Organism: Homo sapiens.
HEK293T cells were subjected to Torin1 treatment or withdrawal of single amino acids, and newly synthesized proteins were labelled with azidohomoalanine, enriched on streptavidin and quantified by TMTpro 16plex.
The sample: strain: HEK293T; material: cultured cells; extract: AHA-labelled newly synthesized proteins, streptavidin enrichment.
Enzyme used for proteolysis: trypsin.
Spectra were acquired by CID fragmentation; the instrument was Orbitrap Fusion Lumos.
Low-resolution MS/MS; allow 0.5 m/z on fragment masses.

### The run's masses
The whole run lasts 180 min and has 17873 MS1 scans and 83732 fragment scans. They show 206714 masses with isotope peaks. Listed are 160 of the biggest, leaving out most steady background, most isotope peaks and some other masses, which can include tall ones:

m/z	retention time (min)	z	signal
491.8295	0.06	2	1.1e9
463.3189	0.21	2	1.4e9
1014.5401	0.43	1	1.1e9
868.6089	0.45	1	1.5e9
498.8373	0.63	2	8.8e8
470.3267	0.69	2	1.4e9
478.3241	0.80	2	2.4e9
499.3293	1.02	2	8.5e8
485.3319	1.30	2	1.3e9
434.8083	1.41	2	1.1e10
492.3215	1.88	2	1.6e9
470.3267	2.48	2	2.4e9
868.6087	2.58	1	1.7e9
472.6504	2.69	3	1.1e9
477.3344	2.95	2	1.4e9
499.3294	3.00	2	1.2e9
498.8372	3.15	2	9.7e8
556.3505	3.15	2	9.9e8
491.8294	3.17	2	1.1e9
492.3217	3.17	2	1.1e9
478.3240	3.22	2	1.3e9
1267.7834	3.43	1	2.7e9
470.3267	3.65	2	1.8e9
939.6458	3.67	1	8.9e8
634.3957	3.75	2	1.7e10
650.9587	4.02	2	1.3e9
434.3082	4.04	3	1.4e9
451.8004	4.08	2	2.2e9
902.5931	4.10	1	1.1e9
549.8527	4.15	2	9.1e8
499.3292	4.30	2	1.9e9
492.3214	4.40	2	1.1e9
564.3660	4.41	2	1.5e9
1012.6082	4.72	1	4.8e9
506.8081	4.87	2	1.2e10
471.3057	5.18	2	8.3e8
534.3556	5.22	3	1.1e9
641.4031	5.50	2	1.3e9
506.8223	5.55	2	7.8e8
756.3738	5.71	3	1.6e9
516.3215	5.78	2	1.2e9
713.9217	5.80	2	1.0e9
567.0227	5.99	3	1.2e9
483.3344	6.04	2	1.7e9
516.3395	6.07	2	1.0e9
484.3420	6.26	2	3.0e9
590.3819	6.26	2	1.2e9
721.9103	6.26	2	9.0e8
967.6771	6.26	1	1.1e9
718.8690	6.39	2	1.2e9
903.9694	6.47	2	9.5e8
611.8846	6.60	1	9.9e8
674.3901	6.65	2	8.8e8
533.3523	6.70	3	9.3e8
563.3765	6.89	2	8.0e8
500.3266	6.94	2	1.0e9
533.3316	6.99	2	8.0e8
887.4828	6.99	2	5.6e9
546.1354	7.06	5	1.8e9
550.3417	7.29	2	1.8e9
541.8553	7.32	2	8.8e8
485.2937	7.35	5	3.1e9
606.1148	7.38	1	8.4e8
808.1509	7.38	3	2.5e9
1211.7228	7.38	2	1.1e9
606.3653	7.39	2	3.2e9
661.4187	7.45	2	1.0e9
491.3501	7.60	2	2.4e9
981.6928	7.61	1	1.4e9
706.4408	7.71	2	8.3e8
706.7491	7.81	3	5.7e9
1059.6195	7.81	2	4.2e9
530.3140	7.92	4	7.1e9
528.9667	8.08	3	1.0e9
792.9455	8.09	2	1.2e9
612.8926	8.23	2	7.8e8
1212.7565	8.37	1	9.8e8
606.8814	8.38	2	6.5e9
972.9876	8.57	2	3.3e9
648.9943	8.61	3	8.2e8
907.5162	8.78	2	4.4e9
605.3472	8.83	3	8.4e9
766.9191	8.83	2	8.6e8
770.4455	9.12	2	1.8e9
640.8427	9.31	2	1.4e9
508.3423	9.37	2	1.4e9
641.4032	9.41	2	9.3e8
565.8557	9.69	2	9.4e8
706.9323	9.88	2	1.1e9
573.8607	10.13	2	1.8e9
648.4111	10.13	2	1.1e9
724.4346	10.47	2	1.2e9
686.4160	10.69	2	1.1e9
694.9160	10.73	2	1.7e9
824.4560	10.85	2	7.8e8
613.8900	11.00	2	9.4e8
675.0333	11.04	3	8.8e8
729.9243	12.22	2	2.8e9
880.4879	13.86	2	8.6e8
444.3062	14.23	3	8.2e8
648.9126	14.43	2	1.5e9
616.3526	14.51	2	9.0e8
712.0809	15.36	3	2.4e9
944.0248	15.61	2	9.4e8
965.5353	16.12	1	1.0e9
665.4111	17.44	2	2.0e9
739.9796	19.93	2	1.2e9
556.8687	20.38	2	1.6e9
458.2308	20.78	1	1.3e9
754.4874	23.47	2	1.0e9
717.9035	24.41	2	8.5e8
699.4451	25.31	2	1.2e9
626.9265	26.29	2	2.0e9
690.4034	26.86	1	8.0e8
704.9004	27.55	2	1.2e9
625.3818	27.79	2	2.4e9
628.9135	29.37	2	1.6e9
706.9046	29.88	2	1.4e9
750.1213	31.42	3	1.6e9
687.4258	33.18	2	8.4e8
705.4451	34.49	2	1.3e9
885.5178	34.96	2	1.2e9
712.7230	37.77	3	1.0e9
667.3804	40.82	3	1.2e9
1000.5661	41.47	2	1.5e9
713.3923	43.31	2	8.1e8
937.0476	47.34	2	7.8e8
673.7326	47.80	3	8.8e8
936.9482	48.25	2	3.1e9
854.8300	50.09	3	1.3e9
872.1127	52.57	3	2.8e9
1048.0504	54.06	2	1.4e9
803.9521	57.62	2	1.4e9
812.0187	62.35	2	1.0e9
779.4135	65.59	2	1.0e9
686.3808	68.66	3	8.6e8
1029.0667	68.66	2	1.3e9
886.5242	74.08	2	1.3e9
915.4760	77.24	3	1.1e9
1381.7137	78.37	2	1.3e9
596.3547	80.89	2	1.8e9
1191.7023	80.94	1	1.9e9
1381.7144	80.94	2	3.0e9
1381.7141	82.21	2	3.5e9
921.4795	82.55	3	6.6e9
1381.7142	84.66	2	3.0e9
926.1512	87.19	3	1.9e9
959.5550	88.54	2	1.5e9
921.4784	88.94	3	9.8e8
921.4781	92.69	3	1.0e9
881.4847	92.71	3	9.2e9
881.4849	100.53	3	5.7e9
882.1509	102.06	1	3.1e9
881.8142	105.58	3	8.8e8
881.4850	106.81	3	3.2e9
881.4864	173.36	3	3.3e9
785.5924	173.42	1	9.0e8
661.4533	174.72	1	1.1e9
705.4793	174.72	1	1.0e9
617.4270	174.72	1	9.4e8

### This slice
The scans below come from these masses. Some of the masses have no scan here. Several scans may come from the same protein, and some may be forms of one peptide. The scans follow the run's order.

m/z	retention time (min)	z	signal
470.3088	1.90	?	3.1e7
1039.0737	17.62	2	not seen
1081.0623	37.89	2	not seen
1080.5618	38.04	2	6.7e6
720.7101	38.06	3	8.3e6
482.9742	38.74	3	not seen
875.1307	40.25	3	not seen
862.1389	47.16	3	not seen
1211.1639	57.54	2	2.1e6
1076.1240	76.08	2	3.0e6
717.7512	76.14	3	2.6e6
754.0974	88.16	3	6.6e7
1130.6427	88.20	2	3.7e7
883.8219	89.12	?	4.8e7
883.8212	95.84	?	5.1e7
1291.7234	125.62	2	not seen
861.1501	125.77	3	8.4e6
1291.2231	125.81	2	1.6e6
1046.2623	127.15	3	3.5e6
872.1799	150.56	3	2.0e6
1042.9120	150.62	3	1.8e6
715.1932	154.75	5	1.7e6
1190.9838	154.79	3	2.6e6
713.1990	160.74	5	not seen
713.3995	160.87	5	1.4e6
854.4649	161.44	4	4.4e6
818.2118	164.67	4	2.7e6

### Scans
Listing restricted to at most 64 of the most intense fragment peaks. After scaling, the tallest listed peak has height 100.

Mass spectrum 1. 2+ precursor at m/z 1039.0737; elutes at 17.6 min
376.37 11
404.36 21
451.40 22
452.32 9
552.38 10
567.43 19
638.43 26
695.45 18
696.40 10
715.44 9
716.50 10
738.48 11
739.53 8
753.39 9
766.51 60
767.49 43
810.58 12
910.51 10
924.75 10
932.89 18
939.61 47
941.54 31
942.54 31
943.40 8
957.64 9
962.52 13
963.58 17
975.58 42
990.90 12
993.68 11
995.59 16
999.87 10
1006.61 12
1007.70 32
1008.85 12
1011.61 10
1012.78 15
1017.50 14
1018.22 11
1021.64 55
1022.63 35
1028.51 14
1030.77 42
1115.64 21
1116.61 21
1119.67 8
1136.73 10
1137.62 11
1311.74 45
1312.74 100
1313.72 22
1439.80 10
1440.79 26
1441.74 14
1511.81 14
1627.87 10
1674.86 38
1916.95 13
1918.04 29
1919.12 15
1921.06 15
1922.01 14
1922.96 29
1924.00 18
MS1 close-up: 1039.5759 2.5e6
Interpreted peaks: 766.51 b5, 1021.64 a8, 1311.74 y9, 941.54 y5, 638.43 b3, 451.40 y1, 1115.64 y7, 404.36 b1, 567.43 b2, 695.45 b4, 1028.51 y6, 962.52 b7, 376.37 a1, 738.48 a5, 552.38 y2, 1011.61 y6-NH3, 696.40 b4 13C, 1136.73 b9, 1439.80 y11, 452.32 y1 13C, 715.44 y3
Proposed sequence: [TMTpro]-VYAGAPVSSPEYTK[TMTpro]
Reliability: 0.99
From: Ubiquitin-conjugating enzyme E2 K (UBE2K, P61086)

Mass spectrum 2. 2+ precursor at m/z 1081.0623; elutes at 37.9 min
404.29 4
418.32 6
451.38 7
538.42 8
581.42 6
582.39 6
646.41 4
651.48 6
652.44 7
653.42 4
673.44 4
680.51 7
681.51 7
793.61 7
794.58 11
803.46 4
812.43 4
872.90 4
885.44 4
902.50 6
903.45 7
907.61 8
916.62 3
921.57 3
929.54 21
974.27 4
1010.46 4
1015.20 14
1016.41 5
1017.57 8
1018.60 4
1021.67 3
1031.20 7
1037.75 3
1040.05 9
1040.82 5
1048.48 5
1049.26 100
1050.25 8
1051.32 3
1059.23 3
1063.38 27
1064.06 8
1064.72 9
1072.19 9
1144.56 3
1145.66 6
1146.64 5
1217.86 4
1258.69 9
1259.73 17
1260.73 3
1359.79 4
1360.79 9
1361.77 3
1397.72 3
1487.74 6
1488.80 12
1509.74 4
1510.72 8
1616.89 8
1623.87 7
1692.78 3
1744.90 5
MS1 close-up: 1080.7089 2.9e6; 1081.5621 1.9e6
Interpreted peaks: 1488.80 b10, 1258.69 b8, 1072.19 precursor-H2O 2+, 1017.57 b6, 1616.89 b11, 903.45 y8, 1145.66 b7, 1744.90 b12, 646.41 b3, 1359.79 b9, 1018.60 b6 13C, 885.44 y8-H2O, 673.44 y6, 404.29 b1, 1144.56 y10
Proposed sequence: [TMTpro]-VEIDQQQLTQ[Deamidated]QQLNGN
Reliability: 0.70
Competing matches: [TMTpro]-VEIDQQQLTQQ[Deamidated]QLNGN [0.10]
Positional isomers that this scan does not fully resolve.
From: PHD finger protein 6 (PHF6, Q8IWS0)

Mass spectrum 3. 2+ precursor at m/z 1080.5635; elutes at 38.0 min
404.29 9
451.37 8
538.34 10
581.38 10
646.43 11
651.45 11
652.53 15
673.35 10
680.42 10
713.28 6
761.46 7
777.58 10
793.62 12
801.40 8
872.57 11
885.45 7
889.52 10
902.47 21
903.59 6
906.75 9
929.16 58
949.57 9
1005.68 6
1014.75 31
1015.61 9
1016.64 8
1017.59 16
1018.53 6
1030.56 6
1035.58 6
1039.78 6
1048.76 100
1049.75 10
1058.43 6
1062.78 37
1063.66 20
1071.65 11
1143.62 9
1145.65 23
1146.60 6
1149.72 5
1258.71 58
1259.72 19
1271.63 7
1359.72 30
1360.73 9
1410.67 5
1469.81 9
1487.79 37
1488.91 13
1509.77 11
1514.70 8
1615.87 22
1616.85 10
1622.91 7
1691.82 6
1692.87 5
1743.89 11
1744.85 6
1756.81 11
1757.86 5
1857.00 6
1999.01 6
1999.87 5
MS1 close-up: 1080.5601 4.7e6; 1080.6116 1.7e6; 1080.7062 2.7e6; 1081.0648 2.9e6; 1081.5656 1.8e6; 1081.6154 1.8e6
Interpreted peaks: 1258.71 b8, 1487.79 b10, 1359.72 b9, 1145.65 b7, 1615.87 b11, 902.47 y8, 1259.72 b8 13C, 1017.59 b6, 1488.91 b10 13C, 872.57 b5-NH3, 1071.65 precursor-H2O 2+, 1756.81 y15, 646.43 b3, 1743.89 b12, 673.35 y6, 889.52 b5, 1616.85 b11 13C, 1143.62 y10, 1469.81 b10-H2O, 1360.73 b9 13C, 404.29 b1, 801.40 y7, 1514.70 y13, 1271.63 y11, 761.46 b4, 885.45 y8-NH3, 1018.53 b6 13C, 903.59 y8 13C, 1146.60 b7 13C, 1744.85 b12 13C, 1857.00 b13, 1757.86 y15 13C
Proposed sequence: [TMTpro]-VEIDQQQLTQQQLNGN
Reliability: 0.99
From: PHD finger protein 6 (PHF6, Q8IWS0)

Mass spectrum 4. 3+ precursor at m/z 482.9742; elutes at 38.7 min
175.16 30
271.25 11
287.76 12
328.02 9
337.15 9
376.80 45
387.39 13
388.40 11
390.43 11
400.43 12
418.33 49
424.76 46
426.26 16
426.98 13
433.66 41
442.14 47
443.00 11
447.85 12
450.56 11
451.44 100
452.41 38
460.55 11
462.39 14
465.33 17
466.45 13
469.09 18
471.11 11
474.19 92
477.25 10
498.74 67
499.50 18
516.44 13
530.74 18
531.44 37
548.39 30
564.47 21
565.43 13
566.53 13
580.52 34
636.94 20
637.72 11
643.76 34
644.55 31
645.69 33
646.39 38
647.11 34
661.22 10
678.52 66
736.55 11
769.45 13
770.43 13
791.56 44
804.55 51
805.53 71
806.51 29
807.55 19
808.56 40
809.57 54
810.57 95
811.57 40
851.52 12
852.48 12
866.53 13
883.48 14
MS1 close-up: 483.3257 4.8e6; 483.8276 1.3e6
Interpreted peaks: 498.74 y8 2+, 678.52 b3, 442.14 y7 2+, 580.52 b7 2+, 175.16 y1, 636.94 b8 2+, 769.45 y6, 271.25 y2-NH3 or y4-H2O 2+, 477.25 precursor-H2O 3+, 337.15 y5 2+
Proposed sequence: [TMTpro]-FILPIRDIR
Reliability: 0.95
From: C-1-tetrahydrofolate synthase, cytoplasmic (MTHFD1, P11586)

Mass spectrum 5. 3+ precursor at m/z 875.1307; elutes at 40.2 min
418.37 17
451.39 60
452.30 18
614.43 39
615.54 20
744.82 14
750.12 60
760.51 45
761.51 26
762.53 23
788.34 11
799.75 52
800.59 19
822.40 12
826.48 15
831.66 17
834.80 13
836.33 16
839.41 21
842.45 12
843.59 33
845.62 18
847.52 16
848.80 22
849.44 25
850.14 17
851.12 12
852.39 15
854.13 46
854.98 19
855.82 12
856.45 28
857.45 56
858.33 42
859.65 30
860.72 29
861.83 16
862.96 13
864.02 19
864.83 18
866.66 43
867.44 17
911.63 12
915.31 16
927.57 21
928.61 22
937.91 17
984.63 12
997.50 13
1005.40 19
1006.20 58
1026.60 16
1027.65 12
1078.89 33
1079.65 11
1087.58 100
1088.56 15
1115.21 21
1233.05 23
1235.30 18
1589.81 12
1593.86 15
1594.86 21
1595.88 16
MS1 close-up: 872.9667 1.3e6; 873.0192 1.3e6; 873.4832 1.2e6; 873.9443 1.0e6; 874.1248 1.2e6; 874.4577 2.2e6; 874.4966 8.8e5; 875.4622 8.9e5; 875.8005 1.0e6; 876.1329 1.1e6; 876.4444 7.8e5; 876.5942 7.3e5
Interpreted peaks: 1087.58 b8, 451.39 y1, 750.12 b12 2+, 857.45 b6, 799.75 b13 2+, 760.51 b5, 614.43 y2, 856.45 y4, 761.51 b5 13C, 849.44 b14 2+, 927.57 y5, 615.54 y2 13C, 1005.40 b17 2+, 452.30 y1 13C, 418.37 b1, 1026.60 y6, 826.48 y12 2+, 1088.56 b8 13C, 1027.65 y6 13C
Proposed sequence: [TMTpro]-LAAAEPDDPQDAVVANQYK[TMTpro]
Reliability: 0.99
From: Ubiquitin-conjugating enzyme E2 K (UBE2K, P61086)

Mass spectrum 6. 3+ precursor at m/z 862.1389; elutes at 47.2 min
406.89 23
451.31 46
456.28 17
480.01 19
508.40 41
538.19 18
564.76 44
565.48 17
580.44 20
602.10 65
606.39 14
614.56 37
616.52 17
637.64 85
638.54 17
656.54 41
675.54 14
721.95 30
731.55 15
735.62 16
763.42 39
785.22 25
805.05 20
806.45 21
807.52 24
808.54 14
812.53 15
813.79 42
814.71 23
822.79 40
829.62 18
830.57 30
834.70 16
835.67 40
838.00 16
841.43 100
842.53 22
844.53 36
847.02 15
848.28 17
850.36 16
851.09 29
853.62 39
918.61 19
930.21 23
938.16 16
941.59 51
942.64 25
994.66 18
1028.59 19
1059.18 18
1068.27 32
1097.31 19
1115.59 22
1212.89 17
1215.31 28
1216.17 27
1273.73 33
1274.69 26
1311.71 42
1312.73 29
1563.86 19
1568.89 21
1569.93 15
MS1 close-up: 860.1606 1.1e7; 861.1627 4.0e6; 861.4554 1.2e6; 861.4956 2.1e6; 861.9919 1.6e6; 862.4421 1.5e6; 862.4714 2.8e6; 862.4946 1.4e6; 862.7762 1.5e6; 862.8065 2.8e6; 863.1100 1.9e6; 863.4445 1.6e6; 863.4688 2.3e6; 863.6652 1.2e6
Against scan 1, this peptide measures about 507.26 Da heavier. The peaks in common include that scan's y1, y5, y6, y7 and y9. Moved by the same mass: that scan's b5 to 1273.73 (b9 here).
Interpreted peaks: 637.64 b9 2+ or y15 3+, 602.10 b8 2+, 941.59 y5, 451.31 y1, 1311.71 y9, 656.54 y9 2+, 822.79 b13 2+, 844.53 y4, 1273.73 b9, 1312.73 y9 13C, 1274.69 b9 13C, 942.64 y5 13C, 406.89 b4 2+, 1115.59 y7, 1028.59 y6, 456.28 b5 2+, 735.62 b11 2+, 812.53 b4, 675.54 b3
Proposed sequence: [TMTpro]-LWAHVYAGAPVSSPEYTK[TMTpro]
Reliability: 0.99
From: Ubiquitin-conjugating enzyme E2 K (UBE2K, P61086)

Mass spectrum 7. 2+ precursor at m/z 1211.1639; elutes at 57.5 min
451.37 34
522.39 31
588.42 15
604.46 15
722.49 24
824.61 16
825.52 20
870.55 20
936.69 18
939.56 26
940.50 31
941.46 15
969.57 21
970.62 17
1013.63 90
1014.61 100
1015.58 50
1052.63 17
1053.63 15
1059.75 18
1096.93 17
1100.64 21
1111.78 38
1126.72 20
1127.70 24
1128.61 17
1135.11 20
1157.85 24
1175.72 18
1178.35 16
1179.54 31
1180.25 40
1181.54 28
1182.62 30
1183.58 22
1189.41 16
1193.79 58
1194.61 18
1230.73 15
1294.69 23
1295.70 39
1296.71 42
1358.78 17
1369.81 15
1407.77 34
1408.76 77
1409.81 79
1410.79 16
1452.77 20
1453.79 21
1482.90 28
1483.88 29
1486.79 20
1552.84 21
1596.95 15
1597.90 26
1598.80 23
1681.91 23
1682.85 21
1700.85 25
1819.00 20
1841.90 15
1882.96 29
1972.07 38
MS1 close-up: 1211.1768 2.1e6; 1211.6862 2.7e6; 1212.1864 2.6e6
Interpreted peaks: 1014.61 y6, 1015.58 y6 13C, 1407.77 b10, 451.37 y1, 1483.88 y10 13C, 1482.90 y10, 1181.54 b8, 939.56 b6, 1597.90 y11, 1127.70 y7, 1294.69 b9, 1598.80 y11 13C, 1486.79 b11-H2O, 1128.61 y7 13C, 1052.63 b7, 824.61 b5, 1369.81 y9, 588.42 y2
Proposed sequence: [TMTpro]-IYGADDIELLPEAQ[Deamidated]HK[TMTpro]
Reliability: 0.75
From: C-1-tetrahydrofolate synthase, cytoplasmic (MTHFD1, P11586), if the peptide is right

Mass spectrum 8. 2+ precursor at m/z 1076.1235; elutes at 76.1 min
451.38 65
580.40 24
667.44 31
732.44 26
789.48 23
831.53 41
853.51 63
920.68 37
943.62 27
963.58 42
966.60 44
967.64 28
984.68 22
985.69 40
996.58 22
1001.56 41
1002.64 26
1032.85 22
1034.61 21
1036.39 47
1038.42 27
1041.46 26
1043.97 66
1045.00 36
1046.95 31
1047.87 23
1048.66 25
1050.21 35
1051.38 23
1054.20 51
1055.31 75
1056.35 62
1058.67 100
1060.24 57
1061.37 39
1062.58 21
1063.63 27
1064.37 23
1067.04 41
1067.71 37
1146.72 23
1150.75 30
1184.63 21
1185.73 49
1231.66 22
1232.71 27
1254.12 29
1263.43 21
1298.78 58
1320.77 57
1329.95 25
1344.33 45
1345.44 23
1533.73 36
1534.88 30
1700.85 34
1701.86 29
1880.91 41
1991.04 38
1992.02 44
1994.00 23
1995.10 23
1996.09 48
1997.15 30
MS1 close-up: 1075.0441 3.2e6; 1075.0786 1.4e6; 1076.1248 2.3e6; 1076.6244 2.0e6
Interpreted peaks: 451.38 y1, 853.51 y4, 1298.78 b11, 1320.77 y9, 1185.73 b10, 966.60 y5, 1067.04 precursor-H2O 2+, 831.53 b6, 1001.56 b8, 1533.73 y11, 1700.85 b14, 667.44 y3, 1534.88 y11 13C, 1150.75 y7, 1701.86 b14 13C, 967.64 y5 13C, 732.44 b5, 1002.64 b8 13C, 580.40 y2
Proposed sequence: [TMTpro]-AGQGNVGLALLWSEK[TMTpro]
Reliability: 0.99
From: Iron-sulfur cluster assembly factor IBA57, mitochondrial (IBA57, Q5T440)

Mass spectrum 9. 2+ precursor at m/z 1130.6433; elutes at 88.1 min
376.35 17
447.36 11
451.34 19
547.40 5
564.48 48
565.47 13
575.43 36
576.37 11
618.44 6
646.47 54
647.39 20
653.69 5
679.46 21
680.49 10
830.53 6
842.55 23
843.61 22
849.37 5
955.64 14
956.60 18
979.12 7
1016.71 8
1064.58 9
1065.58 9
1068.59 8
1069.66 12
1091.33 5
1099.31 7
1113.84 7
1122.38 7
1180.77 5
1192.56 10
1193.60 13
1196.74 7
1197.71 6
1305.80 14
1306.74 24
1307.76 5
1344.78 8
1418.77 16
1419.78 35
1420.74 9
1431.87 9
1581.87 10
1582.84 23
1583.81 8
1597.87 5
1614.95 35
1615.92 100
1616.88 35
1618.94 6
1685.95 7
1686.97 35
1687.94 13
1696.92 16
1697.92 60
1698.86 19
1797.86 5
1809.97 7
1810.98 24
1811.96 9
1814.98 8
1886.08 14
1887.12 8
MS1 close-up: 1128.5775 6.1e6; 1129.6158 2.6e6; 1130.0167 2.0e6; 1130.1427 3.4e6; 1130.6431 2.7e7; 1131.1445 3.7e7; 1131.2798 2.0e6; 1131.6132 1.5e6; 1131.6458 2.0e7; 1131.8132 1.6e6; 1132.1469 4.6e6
Interpreted peaks: 646.47 b4, 564.48 y2, 575.43 b3, 1614.95 y11, 842.55 y4, 679.46 y3, 647.39 b4 13C, 451.34 y1, 376.35 b1, 1418.77 b11, 1696.92 b13, 955.64 y5, 1305.80 b10, 565.47 y2 13C, 447.36 b2, 576.37 b3 13C, 1192.56 b9, 680.49 y3 13C, 1581.87 b12, 1064.58 b8, 1068.59 y6, 1685.95 y12, 1809.97 b14, 1196.74 y7, 618.44 a4, 1197.71 y7 13C, 830.53 b6, 1597.87 y11-NH3
Proposed sequence: [TMTpro]-AAQAPSSFQLLYDLK[TMTpro]
Reliability: 0.99
From: C-1-tetrahydrofolate synthase, cytoplasmic (MTHFD1, P11586)

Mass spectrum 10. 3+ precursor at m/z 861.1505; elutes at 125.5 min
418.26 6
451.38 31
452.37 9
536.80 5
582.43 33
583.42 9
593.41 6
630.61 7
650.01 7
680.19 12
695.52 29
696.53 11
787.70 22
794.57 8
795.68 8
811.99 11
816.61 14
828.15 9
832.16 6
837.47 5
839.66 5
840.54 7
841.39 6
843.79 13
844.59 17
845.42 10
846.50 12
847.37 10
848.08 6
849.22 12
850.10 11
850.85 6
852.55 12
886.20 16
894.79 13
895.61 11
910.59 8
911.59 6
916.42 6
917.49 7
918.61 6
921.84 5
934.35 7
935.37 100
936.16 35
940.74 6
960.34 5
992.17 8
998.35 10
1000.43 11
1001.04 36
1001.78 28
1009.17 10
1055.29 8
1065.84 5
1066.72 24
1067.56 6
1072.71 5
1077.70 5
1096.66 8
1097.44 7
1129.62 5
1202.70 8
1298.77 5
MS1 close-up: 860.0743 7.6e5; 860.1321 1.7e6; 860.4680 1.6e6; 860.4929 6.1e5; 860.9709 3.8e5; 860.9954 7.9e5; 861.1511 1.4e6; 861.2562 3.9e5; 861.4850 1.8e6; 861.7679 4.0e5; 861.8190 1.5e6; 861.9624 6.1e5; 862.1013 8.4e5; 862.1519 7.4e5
Interpreted peaks: 935.37 b17-H2O 2+, 1001.04 b18 2+, 582.43 y2, 451.38 y1, 695.52 y3, 787.70 b14 2+, 894.79 b16 2+, 680.19 b11 2+, 696.53 y3 13C, 583.42 y2 13C, 452.37 y1 13C, 795.68 y13-H2O 2+, 794.57 y4, 1202.70 b9, 630.61 b10 2+
Proposed sequence: [TMTpro]-GEPVSAEDLGVSGALTVLMK[TMTpro]
Reliability: 0.90
From: C-1-tetrahydrofolate synthase, cytoplasmic (MTHFD1, P11586)

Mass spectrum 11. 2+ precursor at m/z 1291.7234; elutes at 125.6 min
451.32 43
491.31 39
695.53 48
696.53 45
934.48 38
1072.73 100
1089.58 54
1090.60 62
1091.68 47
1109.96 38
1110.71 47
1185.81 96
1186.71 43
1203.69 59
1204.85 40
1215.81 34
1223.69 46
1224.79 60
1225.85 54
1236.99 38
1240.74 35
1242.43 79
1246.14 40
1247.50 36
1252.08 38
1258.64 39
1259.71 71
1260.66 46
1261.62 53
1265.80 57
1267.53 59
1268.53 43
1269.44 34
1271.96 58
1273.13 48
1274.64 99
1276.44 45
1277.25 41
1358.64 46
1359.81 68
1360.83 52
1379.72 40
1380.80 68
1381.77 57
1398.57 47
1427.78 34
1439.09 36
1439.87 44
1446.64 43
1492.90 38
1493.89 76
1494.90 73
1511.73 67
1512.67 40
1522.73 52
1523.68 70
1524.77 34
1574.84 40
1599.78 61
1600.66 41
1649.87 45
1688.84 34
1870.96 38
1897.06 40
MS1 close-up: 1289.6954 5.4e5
Interpreted peaks: 1259.71 b10, 1089.58 b8, 695.53 y3, 1110.71 y19 2+, 1358.64 b11, 1260.66 b10 13C, 1223.69 y9, 451.32 y1, 1379.72 y11, 491.31 b2, 1492.90 y12
Proposed sequence: [TMTpro]-GEPVSAEDLGVSGALTVLMK[TMTpro] selected as M+1
Reliability: 0.85
From: C-1-tetrahydrofolate synthase, cytoplasmic (MTHFD1, P11586)

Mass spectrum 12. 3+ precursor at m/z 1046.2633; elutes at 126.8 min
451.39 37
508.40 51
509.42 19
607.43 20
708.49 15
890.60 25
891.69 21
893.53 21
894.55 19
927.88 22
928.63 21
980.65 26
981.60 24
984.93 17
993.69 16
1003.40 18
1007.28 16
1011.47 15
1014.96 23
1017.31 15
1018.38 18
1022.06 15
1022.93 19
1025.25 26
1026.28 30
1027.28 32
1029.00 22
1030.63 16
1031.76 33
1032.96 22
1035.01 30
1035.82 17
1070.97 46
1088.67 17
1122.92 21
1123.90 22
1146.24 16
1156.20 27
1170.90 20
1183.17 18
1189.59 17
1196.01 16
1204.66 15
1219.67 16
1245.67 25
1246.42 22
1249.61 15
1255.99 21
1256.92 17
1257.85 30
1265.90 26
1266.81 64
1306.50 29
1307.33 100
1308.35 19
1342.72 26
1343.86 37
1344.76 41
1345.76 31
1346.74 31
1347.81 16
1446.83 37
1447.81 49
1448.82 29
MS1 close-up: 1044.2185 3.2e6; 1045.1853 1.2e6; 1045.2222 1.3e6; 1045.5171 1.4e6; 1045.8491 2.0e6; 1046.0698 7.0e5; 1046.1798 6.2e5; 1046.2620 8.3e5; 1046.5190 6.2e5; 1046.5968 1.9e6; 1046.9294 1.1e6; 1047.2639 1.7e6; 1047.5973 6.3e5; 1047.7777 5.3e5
Interpreted peaks: 508.40 y2, 451.39 y1, 1446.83 b11, 1306.50 b24-H2O 2+, 980.65 y7, 1265.90 y10 or b23 2+, 1025.25 y19 2+, 890.60 b5, 1122.92 b20 2+, 893.53 y6, 607.43 y3, 509.42 y2 13C, 1088.67 b7, 708.49 y4
Proposed sequence: [TMTpro]-FLDPLPTSGITPGATVLTASGQTVGK[TMTpro]
Reliability: 0.90
From: Iron-sulfur cluster assembly factor IBA57, mitochondrial (IBA57, Q5T440)

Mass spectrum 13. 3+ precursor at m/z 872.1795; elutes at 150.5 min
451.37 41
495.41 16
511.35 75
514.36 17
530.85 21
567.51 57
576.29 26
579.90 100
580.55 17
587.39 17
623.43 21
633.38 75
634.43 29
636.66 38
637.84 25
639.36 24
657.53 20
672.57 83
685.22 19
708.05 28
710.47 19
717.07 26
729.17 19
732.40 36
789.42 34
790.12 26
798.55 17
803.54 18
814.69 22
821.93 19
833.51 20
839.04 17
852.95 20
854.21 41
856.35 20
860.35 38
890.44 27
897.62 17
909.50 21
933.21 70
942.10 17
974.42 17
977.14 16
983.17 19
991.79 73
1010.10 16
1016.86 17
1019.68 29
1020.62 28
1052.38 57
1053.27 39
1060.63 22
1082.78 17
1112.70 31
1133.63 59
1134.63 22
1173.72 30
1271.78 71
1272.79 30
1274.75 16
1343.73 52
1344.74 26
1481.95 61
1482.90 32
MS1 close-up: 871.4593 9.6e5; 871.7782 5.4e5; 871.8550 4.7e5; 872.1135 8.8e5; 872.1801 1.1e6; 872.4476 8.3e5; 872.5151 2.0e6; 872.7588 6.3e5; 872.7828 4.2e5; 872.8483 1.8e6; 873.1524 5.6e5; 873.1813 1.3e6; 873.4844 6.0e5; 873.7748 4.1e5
Interpreted peaks: 672.57 y15 2+, 511.35 y5, 1271.78 b9, 1481.95 b11, 1133.63 y13, 567.51 y13 2+, 1343.73 y15, 1482.90 b11 13C, 1272.79 b9 13C, 790.12 b12 2+, 1344.74 y15 13C, 639.36 y7, 814.69 b5, 1134.63 y13 13C, 833.51 b13 2+, 710.47 y8, 729.17 y16 2+, 897.62 b6-H2O
Proposed sequence: [TMTpro]-LLGLLTNELPLPSPAAAGAPPAAR
Reliability: 0.90
From: Iron-sulfur cluster assembly factor IBA57, mitochondrial (IBA57, Q5T440)

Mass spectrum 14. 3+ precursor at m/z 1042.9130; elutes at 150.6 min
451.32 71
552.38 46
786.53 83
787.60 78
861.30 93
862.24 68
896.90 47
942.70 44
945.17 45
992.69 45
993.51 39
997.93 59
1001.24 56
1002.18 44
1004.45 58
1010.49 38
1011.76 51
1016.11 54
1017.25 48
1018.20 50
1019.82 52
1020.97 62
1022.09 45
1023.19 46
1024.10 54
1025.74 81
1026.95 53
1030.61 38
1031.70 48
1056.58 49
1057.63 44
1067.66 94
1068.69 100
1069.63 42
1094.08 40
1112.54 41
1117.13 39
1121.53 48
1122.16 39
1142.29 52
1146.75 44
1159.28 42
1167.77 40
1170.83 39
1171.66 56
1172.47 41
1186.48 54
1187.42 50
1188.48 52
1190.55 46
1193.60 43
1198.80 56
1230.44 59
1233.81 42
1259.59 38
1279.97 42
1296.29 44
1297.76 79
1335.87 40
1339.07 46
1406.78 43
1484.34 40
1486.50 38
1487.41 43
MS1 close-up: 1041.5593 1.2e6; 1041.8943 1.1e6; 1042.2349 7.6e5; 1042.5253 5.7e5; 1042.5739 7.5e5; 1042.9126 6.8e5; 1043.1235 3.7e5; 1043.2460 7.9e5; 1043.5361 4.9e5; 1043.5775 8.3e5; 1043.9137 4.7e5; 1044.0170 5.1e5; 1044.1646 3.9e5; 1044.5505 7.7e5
Interpreted peaks: 1067.66 b8, 861.30 b14 2+ or y13 2+, 786.53 y4, 1297.76 y22 2+, 451.32 y1, 1188.48 y8, 1121.53 b19 2+, 896.90 b15 2+, 552.38 y2, 1339.07 b23 2+, 942.70 y6, 1406.78 y10 or b11, 1335.87 y9, 1030.61 y16 2+
Proposed sequence: [TMTpro]-DLPPGVALPLESNLAFMN[Deamidated]GVSFTK[TMTpro]
Reliability: 0.75
Competing matches: [TMTpro]-DLPPGVALPLESNLAFMNGVSFTK[TMTpro] selected as M+1 [0.10]
A deamidated peptide is hard to tell from a heavier isotope of the unmodified one.
From: Iron-sulfur cluster assembly factor IBA57, mitochondrial (IBA57, Q5T440)

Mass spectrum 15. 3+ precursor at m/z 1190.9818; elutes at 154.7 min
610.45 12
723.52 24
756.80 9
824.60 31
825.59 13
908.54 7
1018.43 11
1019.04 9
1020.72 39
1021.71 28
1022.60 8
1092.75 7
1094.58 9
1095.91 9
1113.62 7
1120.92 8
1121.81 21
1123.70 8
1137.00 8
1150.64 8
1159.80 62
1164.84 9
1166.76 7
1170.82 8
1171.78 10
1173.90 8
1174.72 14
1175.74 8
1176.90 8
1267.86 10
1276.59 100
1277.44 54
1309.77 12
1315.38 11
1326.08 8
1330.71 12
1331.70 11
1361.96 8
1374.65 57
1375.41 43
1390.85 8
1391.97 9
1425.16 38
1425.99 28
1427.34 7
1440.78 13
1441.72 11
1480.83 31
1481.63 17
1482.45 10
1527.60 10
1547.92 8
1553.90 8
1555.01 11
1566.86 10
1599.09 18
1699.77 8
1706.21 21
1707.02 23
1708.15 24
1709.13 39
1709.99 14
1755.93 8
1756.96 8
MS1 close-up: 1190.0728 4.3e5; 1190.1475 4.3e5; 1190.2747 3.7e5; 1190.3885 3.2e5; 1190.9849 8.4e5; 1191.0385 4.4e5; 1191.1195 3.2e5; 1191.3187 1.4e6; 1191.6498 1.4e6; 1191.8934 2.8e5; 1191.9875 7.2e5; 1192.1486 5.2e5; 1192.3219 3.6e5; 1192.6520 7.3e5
Interpreted peaks: 1276.59 y22 2+, 1374.65 y24 2+, 1020.72 b7, 1425.16 y25 2+, 824.60 b5, 1480.83 y26 2+, 1021.71 b7 13C, 723.52 b4, 1174.72 b9, 825.59 b5 13C, 1440.78 y10, 610.45 b3, 1309.77 y9, 1441.72 y10 13C, 1555.01 y27 2+, 1094.58 y7, 1170.82 y19 2+, 1553.90 y11, 1326.08 y23 2+, 1175.74 b9 13C, 1756.96 y13 13C, 1755.93 y13, 1092.75 y17 2+, 908.54 b16 2+
Proposed sequence: [TMTpro]-ASFITPVPGGVGPMTVAMLMQSTVESAK[TMTpro]R
Reliability: 0.99
From: C-1-tetrahydrofolate synthase, cytoplasmic (MTHFD1, P11586)

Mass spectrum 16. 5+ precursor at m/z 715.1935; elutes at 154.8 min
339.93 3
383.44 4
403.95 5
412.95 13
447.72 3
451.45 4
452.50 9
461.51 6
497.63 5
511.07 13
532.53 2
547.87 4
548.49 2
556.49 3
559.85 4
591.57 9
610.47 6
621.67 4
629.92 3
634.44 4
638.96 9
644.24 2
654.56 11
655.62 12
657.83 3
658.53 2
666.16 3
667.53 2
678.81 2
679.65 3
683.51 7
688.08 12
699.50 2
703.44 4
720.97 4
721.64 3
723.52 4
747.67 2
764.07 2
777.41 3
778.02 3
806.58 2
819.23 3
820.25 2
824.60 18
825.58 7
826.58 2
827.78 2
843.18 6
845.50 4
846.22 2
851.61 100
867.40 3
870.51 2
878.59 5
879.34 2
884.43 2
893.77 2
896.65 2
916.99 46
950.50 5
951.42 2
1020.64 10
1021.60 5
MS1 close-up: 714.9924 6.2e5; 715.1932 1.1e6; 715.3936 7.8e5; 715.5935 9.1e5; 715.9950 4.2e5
Interpreted peaks: 851.61 y22 3+, 824.60 b5, 412.95 b5 2+, 511.07 b7 2+, 655.62 y9 2+, 1020.64 b7, 591.57 y8 2+, 825.58 b5 13C, 610.47 b3, 1021.60 b7 13C, 723.52 b4, 806.58 b5-H2O
Proposed sequence: [TMTpro]-ASFITPVPGGVGPMTVAMLMQSTVESAK[TMTpro]R selected as M+1
Reliability: 0.99
From: C-1-tetrahydrofolate synthase, cytoplasmic (MTHFD1, P11586)

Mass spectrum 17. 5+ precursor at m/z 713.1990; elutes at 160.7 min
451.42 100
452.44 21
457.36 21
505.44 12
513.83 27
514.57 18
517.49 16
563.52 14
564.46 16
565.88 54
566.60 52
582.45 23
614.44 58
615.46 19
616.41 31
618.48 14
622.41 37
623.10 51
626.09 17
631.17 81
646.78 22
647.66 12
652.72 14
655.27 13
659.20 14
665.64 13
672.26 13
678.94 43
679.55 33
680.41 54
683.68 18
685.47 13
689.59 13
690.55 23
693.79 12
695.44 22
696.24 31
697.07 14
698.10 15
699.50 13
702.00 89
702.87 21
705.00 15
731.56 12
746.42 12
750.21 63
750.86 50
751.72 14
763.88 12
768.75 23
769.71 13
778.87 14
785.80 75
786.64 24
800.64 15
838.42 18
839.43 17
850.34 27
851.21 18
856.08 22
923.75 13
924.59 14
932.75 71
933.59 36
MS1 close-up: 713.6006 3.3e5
Interpreted peaks: 451.42 y1, 932.75 y14 2+, 614.44 y2, 452.44 y1 13C, 615.46 y2 13C, 618.48 b3, 505.44 b2, 731.56 b4
Proposed sequence: [TMTpro]-TVLLSLQALLAAAEPDDPQDAVVANQYK[TMTpro]
Reliability: 0.90
From: Ubiquitin-conjugating enzyme E2 K (UBE2K, P61086)

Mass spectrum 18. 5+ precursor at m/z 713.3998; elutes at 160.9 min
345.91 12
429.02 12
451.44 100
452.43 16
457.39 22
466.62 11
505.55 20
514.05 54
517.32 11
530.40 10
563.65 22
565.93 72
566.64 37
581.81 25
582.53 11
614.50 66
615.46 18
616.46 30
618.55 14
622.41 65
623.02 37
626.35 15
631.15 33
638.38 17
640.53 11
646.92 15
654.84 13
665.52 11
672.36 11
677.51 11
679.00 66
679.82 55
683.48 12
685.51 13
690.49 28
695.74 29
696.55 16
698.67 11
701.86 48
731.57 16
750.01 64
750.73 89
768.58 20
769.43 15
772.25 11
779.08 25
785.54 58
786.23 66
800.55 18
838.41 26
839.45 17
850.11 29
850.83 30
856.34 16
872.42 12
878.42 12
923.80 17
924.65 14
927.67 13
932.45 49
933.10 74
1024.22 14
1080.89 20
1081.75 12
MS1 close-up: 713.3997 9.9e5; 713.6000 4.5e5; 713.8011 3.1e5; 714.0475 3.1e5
Interpreted peaks: 451.44 y1, 614.50 y2, 514.05 y6 2+, 932.45 y14 2+, 850.11 b14 2+, 615.46 y2 13C, 800.55 b5-H2O, 452.43 y1 13C, 856.34 y4, 731.57 b4, 618.55 b3, 927.67 y5
Proposed sequence: [TMTpro]-TVLLSLQALLAAAEPDDPQDAVVANQYK[TMTpro] selected as M+1
Reliability: 0.85
From: Ubiquitin-conjugating enzyme E2 K (UBE2K, P61086)

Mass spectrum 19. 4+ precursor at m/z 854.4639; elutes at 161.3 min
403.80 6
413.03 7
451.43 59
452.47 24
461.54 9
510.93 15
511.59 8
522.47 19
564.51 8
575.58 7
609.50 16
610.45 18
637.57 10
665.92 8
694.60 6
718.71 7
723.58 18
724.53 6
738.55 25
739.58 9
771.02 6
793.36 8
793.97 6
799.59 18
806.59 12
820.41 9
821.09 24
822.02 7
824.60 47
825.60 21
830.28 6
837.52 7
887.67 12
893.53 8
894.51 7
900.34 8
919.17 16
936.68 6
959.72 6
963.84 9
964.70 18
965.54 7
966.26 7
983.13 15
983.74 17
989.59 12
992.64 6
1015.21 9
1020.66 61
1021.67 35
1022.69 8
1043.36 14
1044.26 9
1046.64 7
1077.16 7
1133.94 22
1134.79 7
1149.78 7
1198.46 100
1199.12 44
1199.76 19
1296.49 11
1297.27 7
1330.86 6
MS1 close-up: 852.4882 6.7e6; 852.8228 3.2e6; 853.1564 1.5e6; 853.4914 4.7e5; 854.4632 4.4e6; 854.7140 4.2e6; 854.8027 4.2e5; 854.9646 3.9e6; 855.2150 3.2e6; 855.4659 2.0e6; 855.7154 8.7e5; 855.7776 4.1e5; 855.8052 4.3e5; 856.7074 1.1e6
Relative to scan 15, this peptide measures about 156.10 Da lighter. The peaks in common include that scan's b3, b4, b5 and b7. Shifted by that mass, divided by the ion's charge: that scan's y22 2+ to 1198.46 (y21 2+ here), y24 2+ to 1296.49 (y23 2+ here).
Interpreted peaks: 1198.46 y21 2+, 1020.66 b7, 451.43 y1, 824.60 b5, 1021.67 b7 13C, 738.55 y4, 452.47 y1 13C, 825.60 b5 13C, 522.47 y2, 723.58 b4, 610.45 b3, 799.59 b14-H2O 2+, 609.50 y3, 510.93 b7 2+, 1043.36 y17 2+, 806.59 b5-H2O, 1296.49 y23 2+, 739.58 y4 13C, 1149.78 y20 2+, 837.52 y5, 966.26 y15 2+, 724.53 b4 13C, 1330.86 b11
Proposed sequence: [TMTpro]-ASFITPVPGGVGPMTVAMLMQSTVESAK[TMTpro]
Reliability: 0.90
From: C-1-tetrahydrofolate synthase, cytoplasmic (MTHFD1, P11586)

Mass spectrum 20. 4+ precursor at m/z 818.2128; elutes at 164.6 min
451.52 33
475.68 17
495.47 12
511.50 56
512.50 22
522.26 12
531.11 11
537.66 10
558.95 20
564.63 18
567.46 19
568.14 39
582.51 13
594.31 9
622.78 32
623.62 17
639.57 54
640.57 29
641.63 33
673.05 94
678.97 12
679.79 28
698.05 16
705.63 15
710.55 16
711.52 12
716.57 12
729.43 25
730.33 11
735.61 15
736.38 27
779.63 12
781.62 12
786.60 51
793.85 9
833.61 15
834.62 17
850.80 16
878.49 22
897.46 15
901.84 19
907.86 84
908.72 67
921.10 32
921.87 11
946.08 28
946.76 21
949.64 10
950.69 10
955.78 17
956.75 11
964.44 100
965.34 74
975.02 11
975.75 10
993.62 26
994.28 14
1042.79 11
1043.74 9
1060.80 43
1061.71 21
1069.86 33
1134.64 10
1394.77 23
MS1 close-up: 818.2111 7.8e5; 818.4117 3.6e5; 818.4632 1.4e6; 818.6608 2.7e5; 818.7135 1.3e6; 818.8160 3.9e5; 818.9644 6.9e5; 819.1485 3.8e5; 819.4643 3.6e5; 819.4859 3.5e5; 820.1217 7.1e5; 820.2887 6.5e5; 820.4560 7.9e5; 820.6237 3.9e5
Compared with scan 13, this peptide measures about 655.31 Da heavier. Shared peaks include that scan's y5, y7, y8 and y13 2+.
Interpreted peaks: 964.44 b16 2+, 907.86 b15 2+, 511.50 y5, 639.57 y7, 640.57 y7 13C, 512.50 y5 13C, 567.46 y13 2+, 850.80 y18 2+, 710.55 y8, 582.51 y6, 716.57 b5, 781.62 y9, 1042.79 y22 2+, 949.64 y11, 793.85 y17 2+
Proposed sequence: [TMTpro]-GPDAAPFLLGLLTNELPLPSPAAAGAPPAAR
Reliability: 0.90
From: Iron-sulfur cluster assembly factor IBA57, mitochondrial (IBA57, Q5T440)

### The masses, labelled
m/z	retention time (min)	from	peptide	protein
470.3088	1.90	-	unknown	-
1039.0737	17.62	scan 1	[TMTpro]-VYAGAPVSSPEYTK[TMTpro]	UBE2K
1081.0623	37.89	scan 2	[TMTpro]-VEIDQQQLTQ[Deamidated]QQLNGN (site uncertain)	PHF6
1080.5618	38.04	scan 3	[TMTpro]-VEIDQQQLTQQQLNGN	PHF6
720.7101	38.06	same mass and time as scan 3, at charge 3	[TMTpro]-VEIDQQQLTQQQLNGN	PHF6
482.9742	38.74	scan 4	[TMTpro]-FILPIRDIR	MTHFD1
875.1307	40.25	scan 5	[TMTpro]-LAAAEPDDPQDAVVANQYK[TMTpro]	UBE2K
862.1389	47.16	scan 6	[TMTpro]-LWAHVYAGAPVSSPEYTK[TMTpro]	UBE2K
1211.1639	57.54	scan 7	[TMTpro]-IYGADDIELLPEAQ[Deamidated]HK[TMTpro] (uncertain)	MTHFD1, if the peptide is right
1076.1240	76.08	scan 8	[TMTpro]-AGQGNVGLALLWSEK[TMTpro]	IBA57
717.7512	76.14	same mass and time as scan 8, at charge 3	[TMTpro]-AGQGNVGLALLWSEK[TMTpro]	IBA57
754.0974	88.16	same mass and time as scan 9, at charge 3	[TMTpro]-AAQAPSSFQLLYDLK[TMTpro]	MTHFD1
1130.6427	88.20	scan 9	[TMTpro]-AAQAPSSFQLLYDLK[TMTpro]	MTHFD1
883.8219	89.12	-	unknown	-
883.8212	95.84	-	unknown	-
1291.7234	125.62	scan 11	[TMTpro]-GEPVSAEDLGVSGALTVLMK[TMTpro] selected as M+1	MTHFD1
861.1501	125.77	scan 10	[TMTpro]-GEPVSAEDLGVSGALTVLMK[TMTpro]	MTHFD1
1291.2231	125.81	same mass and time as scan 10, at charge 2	[TMTpro]-GEPVSAEDLGVSGALTVLMK[TMTpro]	MTHFD1
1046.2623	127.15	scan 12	[TMTpro]-FLDPLPTSGITPGATVLTASGQTVGK[TMTpro]	IBA57
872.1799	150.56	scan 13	[TMTpro]-LLGLLTNELPLPSPAAAGAPPAAR	IBA57
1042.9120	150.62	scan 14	[TMTpro]-DLPPGVALPLESNLAFMN[Deamidated]GVSFTK[TMTpro] (uncertain)	IBA57
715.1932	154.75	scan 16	[TMTpro]-ASFITPVPGGVGPMTVAMLMQSTVESAK[TMTpro]R selected as M+1	MTHFD1
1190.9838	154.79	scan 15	[TMTpro]-ASFITPVPGGVGPMTVAMLMQSTVESAK[TMTpro]R	MTHFD1
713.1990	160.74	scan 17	[TMTpro]-TVLLSLQALLAAAEPDDPQDAVVANQYK[TMTpro]	UBE2K
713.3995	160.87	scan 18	[TMTpro]-TVLLSLQALLAAAEPDDPQDAVVANQYK[TMTpro] selected as M+1	UBE2K
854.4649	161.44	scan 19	[TMTpro]-ASFITPVPGGVGPMTVAMLMQSTVESAK[TMTpro]	MTHFD1
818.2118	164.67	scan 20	[TMTpro]-GPDAAPFLLGLLTNELPLPSPAAAGAPPAAR	IBA57

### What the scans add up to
- Scans 1, 5, 6, 17 and 18: 4 peptides of Ubiquitin-conjugating enzyme E2 K (UBE2K, P61086). These scans cover residues 108-135 and 147-164 of its 200 residues.
- Scans 4, 9, 10, 11, 15, 16 and 19: 5 peptides of C-1-tetrahydrofolate synthase, cytoplasmic (MTHFD1, P11586). These scans cover residues 265-293, 597-616, 805-819 and 884-892 of its 935 residues. Scan 7 may belong here too.
- Scans 8, 12, 13, 14 and 20: 5 peptides of Iron-sulfur cluster assembly factor IBA57, mitochondrial (IBA57, Q5T440). These scans cover residues 63-93, 234-257, 284-309 and 312-326 of its 356 residues.